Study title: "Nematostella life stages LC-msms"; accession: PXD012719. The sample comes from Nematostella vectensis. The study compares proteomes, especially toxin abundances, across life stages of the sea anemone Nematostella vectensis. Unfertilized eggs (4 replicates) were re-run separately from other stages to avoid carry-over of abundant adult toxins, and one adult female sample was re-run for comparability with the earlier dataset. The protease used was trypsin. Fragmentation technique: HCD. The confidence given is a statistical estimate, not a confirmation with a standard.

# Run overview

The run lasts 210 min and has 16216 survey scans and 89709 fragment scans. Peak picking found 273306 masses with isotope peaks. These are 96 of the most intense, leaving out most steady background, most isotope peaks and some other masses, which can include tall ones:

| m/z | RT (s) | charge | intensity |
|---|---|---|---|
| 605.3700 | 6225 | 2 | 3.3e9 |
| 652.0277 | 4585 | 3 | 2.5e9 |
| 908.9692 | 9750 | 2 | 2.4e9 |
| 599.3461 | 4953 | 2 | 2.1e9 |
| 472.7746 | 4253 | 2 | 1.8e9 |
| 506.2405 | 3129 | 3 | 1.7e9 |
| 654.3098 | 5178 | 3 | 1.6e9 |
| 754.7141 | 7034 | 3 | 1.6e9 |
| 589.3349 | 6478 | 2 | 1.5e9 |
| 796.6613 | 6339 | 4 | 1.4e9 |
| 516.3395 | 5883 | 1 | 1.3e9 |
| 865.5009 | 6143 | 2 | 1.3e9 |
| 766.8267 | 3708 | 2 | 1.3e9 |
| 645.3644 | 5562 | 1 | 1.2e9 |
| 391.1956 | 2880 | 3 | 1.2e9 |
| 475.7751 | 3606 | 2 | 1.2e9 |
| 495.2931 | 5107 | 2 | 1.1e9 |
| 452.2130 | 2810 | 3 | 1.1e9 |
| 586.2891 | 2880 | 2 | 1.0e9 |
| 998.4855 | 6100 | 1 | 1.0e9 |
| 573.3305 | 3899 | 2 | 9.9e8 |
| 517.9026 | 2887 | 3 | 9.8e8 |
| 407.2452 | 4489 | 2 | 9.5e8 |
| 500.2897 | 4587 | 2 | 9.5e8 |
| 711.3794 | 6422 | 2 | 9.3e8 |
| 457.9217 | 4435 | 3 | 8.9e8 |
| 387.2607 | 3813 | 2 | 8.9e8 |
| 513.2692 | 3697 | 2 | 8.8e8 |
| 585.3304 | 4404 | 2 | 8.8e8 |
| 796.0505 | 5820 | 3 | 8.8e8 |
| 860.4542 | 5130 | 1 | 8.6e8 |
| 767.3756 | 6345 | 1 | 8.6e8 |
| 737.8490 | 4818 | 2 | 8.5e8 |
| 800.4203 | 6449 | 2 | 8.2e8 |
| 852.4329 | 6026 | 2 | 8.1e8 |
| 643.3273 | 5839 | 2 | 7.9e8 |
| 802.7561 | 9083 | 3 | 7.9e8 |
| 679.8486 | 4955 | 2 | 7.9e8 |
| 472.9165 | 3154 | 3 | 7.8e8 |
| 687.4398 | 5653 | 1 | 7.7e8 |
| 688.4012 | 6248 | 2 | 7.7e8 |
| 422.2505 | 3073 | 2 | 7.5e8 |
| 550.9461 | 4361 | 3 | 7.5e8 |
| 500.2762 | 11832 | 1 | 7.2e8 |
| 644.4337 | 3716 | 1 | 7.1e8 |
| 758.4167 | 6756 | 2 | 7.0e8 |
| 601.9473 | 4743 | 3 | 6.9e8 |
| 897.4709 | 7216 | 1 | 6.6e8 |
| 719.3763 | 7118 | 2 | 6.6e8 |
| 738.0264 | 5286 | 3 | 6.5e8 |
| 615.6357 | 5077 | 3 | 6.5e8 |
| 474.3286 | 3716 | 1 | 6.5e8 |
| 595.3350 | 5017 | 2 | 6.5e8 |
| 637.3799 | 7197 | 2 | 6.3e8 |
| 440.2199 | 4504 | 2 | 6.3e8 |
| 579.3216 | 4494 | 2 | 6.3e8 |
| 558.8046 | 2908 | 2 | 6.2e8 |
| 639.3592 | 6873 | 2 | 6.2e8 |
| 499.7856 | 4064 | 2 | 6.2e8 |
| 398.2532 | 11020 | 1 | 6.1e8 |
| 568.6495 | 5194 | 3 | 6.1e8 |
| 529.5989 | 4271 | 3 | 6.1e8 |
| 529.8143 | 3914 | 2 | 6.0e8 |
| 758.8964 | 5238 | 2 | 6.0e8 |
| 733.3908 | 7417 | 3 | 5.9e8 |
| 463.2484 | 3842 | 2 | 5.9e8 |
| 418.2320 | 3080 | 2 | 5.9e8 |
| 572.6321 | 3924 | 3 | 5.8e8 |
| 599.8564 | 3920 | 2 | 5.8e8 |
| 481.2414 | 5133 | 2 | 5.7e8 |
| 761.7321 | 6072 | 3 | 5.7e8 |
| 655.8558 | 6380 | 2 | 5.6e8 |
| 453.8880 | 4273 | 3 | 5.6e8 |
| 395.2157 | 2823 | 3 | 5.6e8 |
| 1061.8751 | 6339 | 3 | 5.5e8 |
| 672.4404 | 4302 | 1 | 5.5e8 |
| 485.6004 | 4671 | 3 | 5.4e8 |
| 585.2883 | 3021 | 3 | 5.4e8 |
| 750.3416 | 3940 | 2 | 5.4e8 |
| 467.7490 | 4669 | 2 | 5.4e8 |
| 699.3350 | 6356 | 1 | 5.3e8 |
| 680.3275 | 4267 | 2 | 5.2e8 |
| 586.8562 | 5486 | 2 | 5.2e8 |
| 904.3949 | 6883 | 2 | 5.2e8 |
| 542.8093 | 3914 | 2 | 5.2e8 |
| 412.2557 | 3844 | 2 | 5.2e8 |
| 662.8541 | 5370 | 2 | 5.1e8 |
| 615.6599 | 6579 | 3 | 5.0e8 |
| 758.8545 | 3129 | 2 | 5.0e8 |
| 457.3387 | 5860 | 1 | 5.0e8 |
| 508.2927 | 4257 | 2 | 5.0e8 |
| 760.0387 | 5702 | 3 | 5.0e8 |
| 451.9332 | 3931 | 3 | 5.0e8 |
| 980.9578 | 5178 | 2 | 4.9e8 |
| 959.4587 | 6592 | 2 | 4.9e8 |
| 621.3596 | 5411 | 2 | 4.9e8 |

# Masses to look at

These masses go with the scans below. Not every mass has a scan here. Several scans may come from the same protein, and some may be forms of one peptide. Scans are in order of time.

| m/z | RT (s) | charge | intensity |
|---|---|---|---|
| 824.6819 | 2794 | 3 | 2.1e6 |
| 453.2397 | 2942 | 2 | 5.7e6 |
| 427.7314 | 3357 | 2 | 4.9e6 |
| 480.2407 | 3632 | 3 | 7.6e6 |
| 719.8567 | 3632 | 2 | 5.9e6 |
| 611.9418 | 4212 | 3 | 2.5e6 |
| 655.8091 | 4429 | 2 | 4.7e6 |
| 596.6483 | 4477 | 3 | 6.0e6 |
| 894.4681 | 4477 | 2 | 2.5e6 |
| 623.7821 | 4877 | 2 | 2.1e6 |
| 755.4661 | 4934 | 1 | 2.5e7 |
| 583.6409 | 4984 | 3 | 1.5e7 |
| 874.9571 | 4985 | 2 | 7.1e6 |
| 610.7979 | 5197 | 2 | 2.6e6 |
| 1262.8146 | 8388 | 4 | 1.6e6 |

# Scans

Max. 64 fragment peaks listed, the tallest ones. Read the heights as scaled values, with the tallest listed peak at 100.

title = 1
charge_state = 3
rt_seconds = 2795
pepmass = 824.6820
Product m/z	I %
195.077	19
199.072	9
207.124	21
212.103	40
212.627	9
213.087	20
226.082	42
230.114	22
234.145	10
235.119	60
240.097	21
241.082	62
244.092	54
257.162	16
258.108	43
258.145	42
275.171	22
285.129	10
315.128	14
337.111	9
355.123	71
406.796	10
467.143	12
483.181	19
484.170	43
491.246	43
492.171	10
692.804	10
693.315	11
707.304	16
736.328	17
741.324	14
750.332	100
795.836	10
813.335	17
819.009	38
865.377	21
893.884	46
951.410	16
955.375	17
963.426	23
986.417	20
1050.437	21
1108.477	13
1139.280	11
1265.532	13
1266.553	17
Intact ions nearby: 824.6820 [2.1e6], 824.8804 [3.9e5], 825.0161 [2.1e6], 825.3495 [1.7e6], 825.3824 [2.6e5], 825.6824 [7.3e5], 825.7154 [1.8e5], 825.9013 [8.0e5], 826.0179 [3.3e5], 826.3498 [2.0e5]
Assigned peaks: {"275.171": "y2 +QK", "491.246": "y4 +SE", "736.328": "y6 +NM", "865.377": "y7 +E", "1050.437": "y9 +GQ", "1265.532": "y11 +TN", "750.332": "y13 2+ +PH", "893.884": "y16 2+ +GTE", "986.417": "y18 2+ +AN", "258.108": "b2 +QE", "257.162": "y2-H2O", "258.145": "y2-NH3", "692.804": "y12-H2O 2+", "741.324": "y13-H2O 2+", "240.097": "b2-H2O", "241.082": "b2-NH3", "355.123": "b3-NH3", "483.181": "b4-H2O", "484.170": "b4-NH3", "955.375": "b9-H2O", "795.836": "b15-NH3 2+", "230.114": "a2", "819.009": "precursor-NH3 3+", "207.124": "internal PH-CO", "226.082": "internal EN-H2O", "235.119": "internal PH", "244.092": "internal EN", "315.128": "internal NEA"}
Best match: QENEANGTEPHTNGQENMSEQK - highly likely
Protein: Nuclear autoantigenic sperm protein (NEMVEDRAFT_v1g245662, A7SJG6)

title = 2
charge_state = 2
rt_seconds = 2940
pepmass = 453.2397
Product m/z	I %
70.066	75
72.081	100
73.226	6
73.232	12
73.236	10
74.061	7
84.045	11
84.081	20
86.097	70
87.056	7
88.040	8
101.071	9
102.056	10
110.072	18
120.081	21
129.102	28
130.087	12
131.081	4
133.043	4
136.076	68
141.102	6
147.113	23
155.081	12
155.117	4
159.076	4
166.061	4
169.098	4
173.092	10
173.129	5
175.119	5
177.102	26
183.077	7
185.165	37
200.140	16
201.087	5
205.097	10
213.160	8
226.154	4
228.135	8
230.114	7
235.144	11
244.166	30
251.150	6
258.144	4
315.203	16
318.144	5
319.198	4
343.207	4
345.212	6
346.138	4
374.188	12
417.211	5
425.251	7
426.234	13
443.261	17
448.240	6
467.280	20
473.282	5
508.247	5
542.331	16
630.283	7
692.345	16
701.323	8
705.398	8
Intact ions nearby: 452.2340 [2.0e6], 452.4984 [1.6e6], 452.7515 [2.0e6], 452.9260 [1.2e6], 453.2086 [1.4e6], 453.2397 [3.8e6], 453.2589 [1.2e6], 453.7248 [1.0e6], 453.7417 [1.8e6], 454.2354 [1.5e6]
Assigned peaks: {"147.113": "y1 +K", "244.166": "y2 +P", "315.203": "y3 +A", "443.261": "y4 +Q", "542.331": "y5 +V", "705.398": "y6 +Y", "201.087": "b2 +EA", "129.102": "y1-H2O", "130.087": "y1-NH3", "226.154": "y2-H2O", "425.251": "y4-H2O", "426.234": "y4-NH3", "183.077": "b2-H2O", "346.138": "b3-H2O", "102.056": "a1", "173.092": "a2", "141.102": "internal AP-CO", "169.098": "internal AP", "200.140": "internal VQ-CO", "228.135": "internal VQ", "70.066": "imm. P", "72.081": "imm. V", "84.045": "imm. E-H2O", "84.081": "imm. K-NH3", "101.071": "imm. Q", "136.076": "imm. Y"}
Best match: EAYVQAPK - almost certain
Protein: Uncharacterized protein (NEMVEDRAFT_v1g197490, A7RI76)

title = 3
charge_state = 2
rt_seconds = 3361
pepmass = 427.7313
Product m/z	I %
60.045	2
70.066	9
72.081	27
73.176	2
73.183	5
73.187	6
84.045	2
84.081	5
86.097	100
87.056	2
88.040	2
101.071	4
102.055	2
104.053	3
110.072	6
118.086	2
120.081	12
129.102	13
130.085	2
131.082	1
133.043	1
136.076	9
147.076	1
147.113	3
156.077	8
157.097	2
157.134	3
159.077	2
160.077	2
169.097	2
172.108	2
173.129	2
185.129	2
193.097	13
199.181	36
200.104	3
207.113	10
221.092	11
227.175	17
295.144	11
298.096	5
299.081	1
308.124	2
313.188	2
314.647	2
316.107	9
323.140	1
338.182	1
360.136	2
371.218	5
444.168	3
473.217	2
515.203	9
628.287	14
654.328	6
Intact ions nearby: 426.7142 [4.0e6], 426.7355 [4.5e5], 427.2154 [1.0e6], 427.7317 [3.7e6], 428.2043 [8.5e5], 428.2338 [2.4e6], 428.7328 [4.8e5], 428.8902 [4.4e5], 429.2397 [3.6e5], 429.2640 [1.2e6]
Assigned peaks: {"156.077": "y1 +H", "316.107": "y2 +C[+57.0215]", "444.168": "y3 +Q", "515.203": "y4 +A", "628.287": "y5 +L", "314.647": "y5 2+", "227.175": "b2 +LL", "298.096": "y2-H2O", "199.181": "a2", "157.134": "internal LA-CO", "172.108": "internal AQ-CO", "185.129": "internal LA", "200.104": "internal AQ", "313.188": "internal LAQ", "360.136": "internal AQC[+57.0215]", "473.217": "internal LAQC[+57.0215]", "84.045": "imm. Q-NH3", "86.097": "imm. L/I", "101.071": "imm. Q", "110.072": "imm. H", "133.043": "imm. C(cam)"}
Best match: LLLAQC[+57.0215]H - almost certain
Protein: Nuclear autoantigenic sperm protein (NEMVEDRAFT_v1g245662, A7SJG6)

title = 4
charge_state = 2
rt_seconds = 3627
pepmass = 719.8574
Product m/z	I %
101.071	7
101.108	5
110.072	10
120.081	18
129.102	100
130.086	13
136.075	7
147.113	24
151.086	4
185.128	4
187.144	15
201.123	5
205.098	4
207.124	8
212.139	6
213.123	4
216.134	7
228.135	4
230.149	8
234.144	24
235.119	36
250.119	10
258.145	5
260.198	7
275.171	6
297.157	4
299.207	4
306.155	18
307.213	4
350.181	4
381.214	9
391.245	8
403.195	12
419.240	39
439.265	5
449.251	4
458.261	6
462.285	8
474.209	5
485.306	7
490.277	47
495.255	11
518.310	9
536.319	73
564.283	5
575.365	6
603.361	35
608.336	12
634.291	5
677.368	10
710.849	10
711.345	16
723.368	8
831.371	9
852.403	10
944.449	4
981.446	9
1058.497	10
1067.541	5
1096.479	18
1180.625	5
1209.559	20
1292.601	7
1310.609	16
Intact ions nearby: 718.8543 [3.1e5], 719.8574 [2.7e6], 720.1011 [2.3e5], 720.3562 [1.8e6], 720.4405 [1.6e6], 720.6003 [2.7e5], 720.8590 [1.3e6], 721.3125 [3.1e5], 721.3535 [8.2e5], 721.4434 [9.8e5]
Assigned peaks: {"147.113": "y1 +K", "234.144": "y2 +S", "381.214": "y3 +F", "495.255": "y4 +N", "608.336": "y5 +L", "723.368": "y6 +D", "852.403": "y7 +E", "981.446": "y8 +E", "1096.479": "y9 +D", "1209.559": "y10 +I", "1310.609": "y11 +T", "230.149": "b2 +KT", "458.261": "b4 +ID", "831.371": "b7 +EED", "944.449": "b8 +L", "1058.497": "b9 +N", "1292.601": "b11 +FS", "129.102": "y1-H2O", "130.086": "y1-NH3", "216.134": "y2-H2O", "212.139": "b2-H2O", "213.123": "b2-NH3", "101.108": "a1", "710.849": "precursor-H2O 2+", "711.345": "precursor-NH3 2+", "120.081": "imm. F"}
Best match: KTIDEEDLNFSK - almost certain
Protein: Uncharacterized protein (NEMVEDRAFT_v1g197490, A7RI76)

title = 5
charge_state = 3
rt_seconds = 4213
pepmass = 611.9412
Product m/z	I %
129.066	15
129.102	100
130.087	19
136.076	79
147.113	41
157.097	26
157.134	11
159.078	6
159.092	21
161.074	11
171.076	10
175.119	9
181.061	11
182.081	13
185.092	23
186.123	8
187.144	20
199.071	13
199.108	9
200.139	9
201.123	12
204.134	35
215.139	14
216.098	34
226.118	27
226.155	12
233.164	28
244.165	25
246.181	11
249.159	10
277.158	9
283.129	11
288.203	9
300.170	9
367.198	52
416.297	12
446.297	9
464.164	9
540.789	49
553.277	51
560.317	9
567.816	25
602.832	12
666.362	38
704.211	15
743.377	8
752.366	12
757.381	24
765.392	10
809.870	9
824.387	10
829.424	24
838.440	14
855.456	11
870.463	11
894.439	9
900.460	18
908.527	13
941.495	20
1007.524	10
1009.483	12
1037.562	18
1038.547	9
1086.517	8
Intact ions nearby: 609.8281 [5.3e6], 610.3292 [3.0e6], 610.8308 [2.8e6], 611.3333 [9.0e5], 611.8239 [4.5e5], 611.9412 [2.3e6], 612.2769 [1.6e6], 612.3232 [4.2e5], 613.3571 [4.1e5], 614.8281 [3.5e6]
Assigned peaks: {"147.113": "y1 +K", "204.134": "y2 +G", "367.198": "y3 +Y", "553.277": "y4 +W", "666.362": "y5 +L", "829.424": "y6 +Y", "900.460": "y7 +A", "1086.517": "y9 +GE", "809.870": "y13 2+", "216.098": "b2 +TN", "129.102": "y1-H2O", "130.087": "y1-NH3", "186.123": "y2-H2O", "199.071": "b2-NH3", "136.076": "imm. Y", "159.092": "imm. W"}
Best match: TNEDKC[+57.0215]GEAYLWYGK - almost certain
Protein: Nuclear autoantigenic sperm protein (NEMVEDRAFT_v1g245662, A7SJG6)

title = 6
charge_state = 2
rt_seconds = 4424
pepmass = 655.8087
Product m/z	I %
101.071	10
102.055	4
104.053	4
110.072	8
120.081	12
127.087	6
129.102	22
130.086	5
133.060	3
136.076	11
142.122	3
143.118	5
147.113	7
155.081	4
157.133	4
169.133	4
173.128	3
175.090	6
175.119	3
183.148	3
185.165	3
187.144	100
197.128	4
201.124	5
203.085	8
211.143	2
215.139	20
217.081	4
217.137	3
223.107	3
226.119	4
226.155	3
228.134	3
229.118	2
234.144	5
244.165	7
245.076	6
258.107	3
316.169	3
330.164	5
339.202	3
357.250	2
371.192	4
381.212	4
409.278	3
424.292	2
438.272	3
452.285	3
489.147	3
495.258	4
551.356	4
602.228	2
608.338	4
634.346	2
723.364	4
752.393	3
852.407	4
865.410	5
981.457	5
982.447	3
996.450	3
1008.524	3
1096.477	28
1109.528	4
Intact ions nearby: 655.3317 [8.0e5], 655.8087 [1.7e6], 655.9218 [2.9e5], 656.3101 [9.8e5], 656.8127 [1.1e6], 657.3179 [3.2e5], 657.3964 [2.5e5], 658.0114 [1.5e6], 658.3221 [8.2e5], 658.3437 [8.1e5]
Against scan 4, this peptide measures about 128.10 Da lighter. The peaks in common include scan 4's y2, y3, y4, y5, y6, y7, y8 and y9. Moved by the same mass: that scan's b4 to 330.164 (b3 here).
Assigned peaks: {"147.113": "y1 +K", "234.144": "y2 +S", "381.212": "y3 +F", "495.258": "y4 +N", "608.338": "y5 +L", "723.364": "y6 +D", "852.407": "y7 +E", "981.457": "y8 +E", "1096.477": "y9 +D", "215.139": "b2 +TI", "330.164": "b3 +D", "129.102": "y1-H2O", "130.086": "y1-NH3", "197.128": "b2-H2O", "187.144": "a2", "201.124": "internal ID-CO", "217.081": "internal DE-CO", "228.134": "internal LN", "229.118": "internal ID", "245.076": "internal DE", "489.147": "internal DEED", "102.055": "imm. E", "120.081": "imm. F"}
Best match: TIDEEDLNFSK - almost certain
Protein: Uncharacterized protein (NEMVEDRAFT_v1g197490, A7RI76)

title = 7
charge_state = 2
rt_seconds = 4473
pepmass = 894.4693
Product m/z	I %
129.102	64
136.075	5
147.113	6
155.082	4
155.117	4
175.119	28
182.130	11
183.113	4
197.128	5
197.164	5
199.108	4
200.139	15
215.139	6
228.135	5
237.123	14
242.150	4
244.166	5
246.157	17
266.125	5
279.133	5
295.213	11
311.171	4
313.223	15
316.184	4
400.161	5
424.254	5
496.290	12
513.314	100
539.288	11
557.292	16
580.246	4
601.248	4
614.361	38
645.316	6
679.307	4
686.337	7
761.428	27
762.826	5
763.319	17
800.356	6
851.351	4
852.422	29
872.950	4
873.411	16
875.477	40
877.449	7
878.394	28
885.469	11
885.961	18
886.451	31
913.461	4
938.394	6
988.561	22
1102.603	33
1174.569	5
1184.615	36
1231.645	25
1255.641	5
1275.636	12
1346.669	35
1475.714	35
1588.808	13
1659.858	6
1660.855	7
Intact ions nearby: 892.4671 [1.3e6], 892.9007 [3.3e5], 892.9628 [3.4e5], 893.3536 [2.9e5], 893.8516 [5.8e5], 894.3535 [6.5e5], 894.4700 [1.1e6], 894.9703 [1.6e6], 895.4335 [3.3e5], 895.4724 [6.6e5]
Assigned peaks: {"175.119": "y1 +R", "246.157": "y2 +A", "513.314": "y5 +PGI", "614.361": "y6 +T", "761.428": "y7 +F", "875.477": "y8 +N", "988.561": "y9 +L", "1102.603": "y10 +N", "1231.645": "y11 +E", "1346.669": "y12 +D", "1475.714": "y13 +E", "1588.808": "y14 +I", "200.139": "b2 +KA", "313.223": "b3 +I", "557.292": "b5 +ED", "686.337": "b6 +E", "913.461": "b8 +NL", "1174.569": "b10 +NF", "1275.636": "b11 +T", "496.290": "y5-NH3", "182.130": "b2-H2O", "183.113": "b2-NH3", "295.213": "b3-H2O", "424.254": "b4-H2O", "539.288": "b5-H2O", "885.469": "precursor-H2O 2+", "885.961": "precursor-NH3 2+", "155.082": "internal PG", "199.108": "internal TP", "228.135": "internal NL", "242.150": "internal GIA"}
Best match: KAIEDENLNFTPGIAR - almost certain
Protein: Uncharacterized protein (NEMVEDRAFT_v1g197490, A7RI76)

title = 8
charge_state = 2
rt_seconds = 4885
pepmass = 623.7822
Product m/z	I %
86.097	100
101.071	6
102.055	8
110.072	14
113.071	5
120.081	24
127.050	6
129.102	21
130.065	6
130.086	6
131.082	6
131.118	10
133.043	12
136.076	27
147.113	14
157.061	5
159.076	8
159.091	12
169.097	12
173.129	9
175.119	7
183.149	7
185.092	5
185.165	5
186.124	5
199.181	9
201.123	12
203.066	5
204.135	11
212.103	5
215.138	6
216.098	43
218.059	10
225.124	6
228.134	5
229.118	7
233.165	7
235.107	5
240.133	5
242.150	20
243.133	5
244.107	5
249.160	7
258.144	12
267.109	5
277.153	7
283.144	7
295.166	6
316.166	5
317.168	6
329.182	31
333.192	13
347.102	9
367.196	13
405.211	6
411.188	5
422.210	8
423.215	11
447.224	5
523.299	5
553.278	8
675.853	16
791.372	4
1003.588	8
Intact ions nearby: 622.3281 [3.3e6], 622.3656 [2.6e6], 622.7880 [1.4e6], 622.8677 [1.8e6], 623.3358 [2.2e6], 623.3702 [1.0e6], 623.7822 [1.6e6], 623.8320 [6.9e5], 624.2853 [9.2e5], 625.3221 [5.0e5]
Against scan 5, the neutral mass is about 587.25 Da lighter. Shared peaks include that scan's y1, y2, y3 and y4.
Assigned peaks: {"147.113": "y1 +K", "204.135": "y2 +G", "367.196": "y3 +Y", "553.278": "y4 +W", "218.059": "b2 +C[+57.0215]G", "347.102": "b3 +E", "129.102": "y1-H2O", "130.086": "y1-NH3", "186.124": "y2-H2O", "133.043": "a1", "86.097": "imm. L/I", "102.055": "imm. E", "136.076": "imm. Y", "159.091": "imm. W"}
Best match: C[+57.0215]GEAYLWYGK - almost certain
Protein: Nuclear autoantigenic sperm protein (NEMVEDRAFT_v1g245662, A7SJG6)

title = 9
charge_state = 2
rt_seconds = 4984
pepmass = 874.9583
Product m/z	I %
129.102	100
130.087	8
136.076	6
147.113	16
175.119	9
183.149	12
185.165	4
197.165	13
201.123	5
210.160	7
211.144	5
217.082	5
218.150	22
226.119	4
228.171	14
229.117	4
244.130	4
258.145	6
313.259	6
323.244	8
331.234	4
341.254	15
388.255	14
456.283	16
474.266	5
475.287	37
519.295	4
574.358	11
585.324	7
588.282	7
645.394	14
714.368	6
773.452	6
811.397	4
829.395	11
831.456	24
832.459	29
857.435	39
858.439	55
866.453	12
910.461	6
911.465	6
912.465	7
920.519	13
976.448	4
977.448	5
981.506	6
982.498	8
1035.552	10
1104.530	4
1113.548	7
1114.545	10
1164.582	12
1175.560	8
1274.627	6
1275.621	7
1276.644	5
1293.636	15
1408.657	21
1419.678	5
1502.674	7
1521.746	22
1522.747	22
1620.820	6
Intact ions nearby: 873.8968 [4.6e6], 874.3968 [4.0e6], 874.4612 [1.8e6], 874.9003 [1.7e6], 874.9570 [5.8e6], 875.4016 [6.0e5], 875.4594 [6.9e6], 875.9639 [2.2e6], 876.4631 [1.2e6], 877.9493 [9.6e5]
Assigned peaks: {"147.113": "y1 +K", "218.150": "y2 +A", "331.234": "y3 +L", "388.255": "y4 +G", "475.287": "y5 +S", "574.358": "y6 +V", "645.394": "y7 +A", "773.452": "y8 +Q", "920.519": "y9 +F", "1035.552": "y10 +D", "1164.582": "y11 +E", "1293.636": "y12 +E", "1408.657": "y13 +D", "1521.746": "y14 +I", "1620.820": "y15 +V", "228.171": "b2 +KV", "341.254": "b3 +I", "456.283": "b4 +D", "585.324": "b5 +E", "714.368": "b6 +E", "829.395": "b7 +D", "1104.530": "b9 +FQ", "1175.560": "b10 +A", "588.282": "b10 2+", "1274.627": "b11 +V", "129.102": "y1-H2O", "130.087": "y1-NH3", "201.123": "y2-NH3", "1275.621": "y12-H2O", "210.160": "b2-H2O", "211.144": "b2-NH3", "323.244": "b3-H2O", "313.259": "a3", "866.453": "precursor-NH3 2+", "226.119": "internal VSG-H2O", "229.117": "internal ID", "244.130": "internal VSG", "258.145": "internal AVS", "1522.747": "y14 13C"}
Best match: KVIDEEDFQAVSGLAK - almost certain
Protein: Uncharacterized protein (NEMVEDRAFT_v1g197490, A7RI76)

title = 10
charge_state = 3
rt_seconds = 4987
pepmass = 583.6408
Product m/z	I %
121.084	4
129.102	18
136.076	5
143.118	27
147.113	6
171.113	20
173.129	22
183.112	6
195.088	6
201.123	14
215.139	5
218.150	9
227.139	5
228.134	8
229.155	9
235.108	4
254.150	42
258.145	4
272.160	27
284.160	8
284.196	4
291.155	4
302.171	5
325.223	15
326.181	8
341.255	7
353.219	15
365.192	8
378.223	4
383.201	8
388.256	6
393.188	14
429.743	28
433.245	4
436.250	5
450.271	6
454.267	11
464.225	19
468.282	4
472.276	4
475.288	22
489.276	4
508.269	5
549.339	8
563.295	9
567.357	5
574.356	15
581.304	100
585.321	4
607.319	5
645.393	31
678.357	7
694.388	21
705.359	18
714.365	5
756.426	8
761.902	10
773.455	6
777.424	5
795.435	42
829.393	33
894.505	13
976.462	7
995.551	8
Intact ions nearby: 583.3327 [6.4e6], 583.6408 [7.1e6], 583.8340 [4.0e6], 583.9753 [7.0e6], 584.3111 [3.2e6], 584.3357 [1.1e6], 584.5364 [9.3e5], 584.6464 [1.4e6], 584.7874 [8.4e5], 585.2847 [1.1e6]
The same neutral mass as scan 9, in a different charge state and at about the same time. Recurring here: scan 9's b7, y1, y2, y4, y5, y6, y7 and y8.
Assigned peaks: {"147.113": "y1 +K", "218.150": "y2 +A", "388.256": "y4 +GL", "475.288": "y5 +S", "574.356": "y6 +V", "645.393": "y7 +A", "773.455": "y8 +Q", "341.255": "b3 +KVI", "585.321": "b5 +DE", "714.365": "b6 +E", "829.393": "b7 +D", "976.462": "b8 +F", "129.102": "y1-H2O", "201.123": "y2-NH3", "756.426": "y8-NH3", "378.223": "y8-H2O 2+", "284.160": "b5-H2O 2+", "258.145": "internal AVS"}
Best match: KVIDEEDFQAVSGLAK - almost certain
Protein: Uncharacterized protein (NEMVEDRAFT_v1g197490, A7RI76)

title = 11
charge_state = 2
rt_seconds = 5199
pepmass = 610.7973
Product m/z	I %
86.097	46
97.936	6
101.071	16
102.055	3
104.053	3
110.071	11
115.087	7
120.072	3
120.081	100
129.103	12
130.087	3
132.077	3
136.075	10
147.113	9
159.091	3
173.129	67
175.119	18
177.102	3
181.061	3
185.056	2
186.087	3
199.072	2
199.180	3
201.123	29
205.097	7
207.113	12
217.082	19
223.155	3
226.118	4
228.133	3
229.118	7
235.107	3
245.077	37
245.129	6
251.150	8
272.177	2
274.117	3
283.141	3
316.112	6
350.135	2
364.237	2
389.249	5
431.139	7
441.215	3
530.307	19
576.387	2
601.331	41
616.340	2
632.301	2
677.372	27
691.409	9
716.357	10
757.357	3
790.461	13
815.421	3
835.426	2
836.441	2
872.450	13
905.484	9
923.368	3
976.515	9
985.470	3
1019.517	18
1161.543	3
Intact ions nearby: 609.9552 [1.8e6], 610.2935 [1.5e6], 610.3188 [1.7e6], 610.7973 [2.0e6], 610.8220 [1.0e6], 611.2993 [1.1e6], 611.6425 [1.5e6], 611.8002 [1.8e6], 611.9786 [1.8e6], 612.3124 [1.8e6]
Assigned peaks: {"175.119": "y1 +R", "530.307": "y5", "677.372": "y6 +F", "790.461": "y7 +L", "905.484": "y8 +D", "976.515": "y9 +A", "245.077": "b2 +DE", "316.112": "b3 +A", "431.139": "b4 +D", "217.082": "a2", "177.102": "internal FG-CO", "186.087": "internal GQ", "201.123": "internal DL-CO", "205.097": "internal FG", "229.118": "internal DL", "86.097": "imm. L/I", "101.071": "imm. Q", "102.055": "imm. E", "120.081": "imm. F"}
Best match: DEADLFGQAVR - almost certain
Protein: WH1 domain-containing protein (NEMVEDRAFT_v1g104827, A7S4T4)

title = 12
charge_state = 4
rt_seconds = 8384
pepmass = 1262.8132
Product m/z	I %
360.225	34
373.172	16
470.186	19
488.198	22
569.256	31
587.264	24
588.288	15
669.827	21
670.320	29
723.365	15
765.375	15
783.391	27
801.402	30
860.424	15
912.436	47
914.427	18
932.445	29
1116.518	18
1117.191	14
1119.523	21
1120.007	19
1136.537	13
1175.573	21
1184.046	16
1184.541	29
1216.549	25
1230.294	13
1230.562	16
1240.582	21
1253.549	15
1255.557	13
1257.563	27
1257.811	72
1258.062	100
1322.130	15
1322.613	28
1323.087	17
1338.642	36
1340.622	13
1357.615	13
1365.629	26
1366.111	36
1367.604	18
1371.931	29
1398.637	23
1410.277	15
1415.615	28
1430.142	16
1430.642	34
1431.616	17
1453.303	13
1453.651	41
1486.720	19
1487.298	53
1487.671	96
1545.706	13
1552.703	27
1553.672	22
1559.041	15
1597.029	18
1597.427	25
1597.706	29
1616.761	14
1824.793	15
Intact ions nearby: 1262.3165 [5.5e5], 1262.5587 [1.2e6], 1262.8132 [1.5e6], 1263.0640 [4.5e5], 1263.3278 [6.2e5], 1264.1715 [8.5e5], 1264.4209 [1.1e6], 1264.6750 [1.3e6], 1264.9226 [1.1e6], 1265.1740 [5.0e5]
Assigned peaks: -
Best match: no peptide assigned

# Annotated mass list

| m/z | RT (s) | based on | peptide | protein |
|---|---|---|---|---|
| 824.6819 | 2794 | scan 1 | QENEANGTEPHTNGQENMSEQK | Nuclear autoantigenic sperm protein (A7SJG6) |
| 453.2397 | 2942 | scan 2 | EAYVQAPK | Uncharacterized protein (A7RI76) |
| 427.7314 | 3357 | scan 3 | LLLAQC[+57.0215]H | Nuclear autoantigenic sperm protein (A7SJG6) |
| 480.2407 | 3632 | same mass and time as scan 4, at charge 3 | KTIDEEDLNFSK | Uncharacterized protein (A7RI76) |
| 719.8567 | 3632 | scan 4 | KTIDEEDLNFSK | Uncharacterized protein (A7RI76) |
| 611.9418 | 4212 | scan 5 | TNEDKC[+57.0215]GEAYLWYGK | Nuclear autoantigenic sperm protein (A7SJG6) |
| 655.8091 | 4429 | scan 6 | TIDEEDLNFSK | Uncharacterized protein (A7RI76) |
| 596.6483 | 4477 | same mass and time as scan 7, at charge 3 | KAIEDENLNFTPGIAR | Uncharacterized protein (A7RI76) |
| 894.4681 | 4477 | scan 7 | KAIEDENLNFTPGIAR | Uncharacterized protein (A7RI76) |
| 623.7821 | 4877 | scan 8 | C[+57.0215]GEAYLWYGK | Nuclear autoantigenic sperm protein (A7SJG6) |
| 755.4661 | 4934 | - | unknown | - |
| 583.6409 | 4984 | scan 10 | KVIDEEDFQAVSGLAK | Uncharacterized protein (A7RI76) |
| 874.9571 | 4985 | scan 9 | KVIDEEDFQAVSGLAK | Uncharacterized protein (A7RI76) |
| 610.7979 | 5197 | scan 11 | DEADLFGQAVR | WH1 domain-containing protein (A7S4T4) |
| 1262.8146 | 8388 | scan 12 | unknown | - |

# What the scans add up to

- Scans 1, 3, 5 and 8: 4 peptides of Nuclear autoantigenic sperm protein (NEMVEDRAFT_v1g245662, A7SJG6). These scans cover residues 63-77, 276-282 and 416-437 of its 449 residues.
- Scans 2, 4, 6, 7, 9 and 10: 5 peptides of Uncharacterized protein (NEMVEDRAFT_v1g197490, A7RI76). These scans cover residues 521-536, 553-568 and 609-628 of its 937 residues.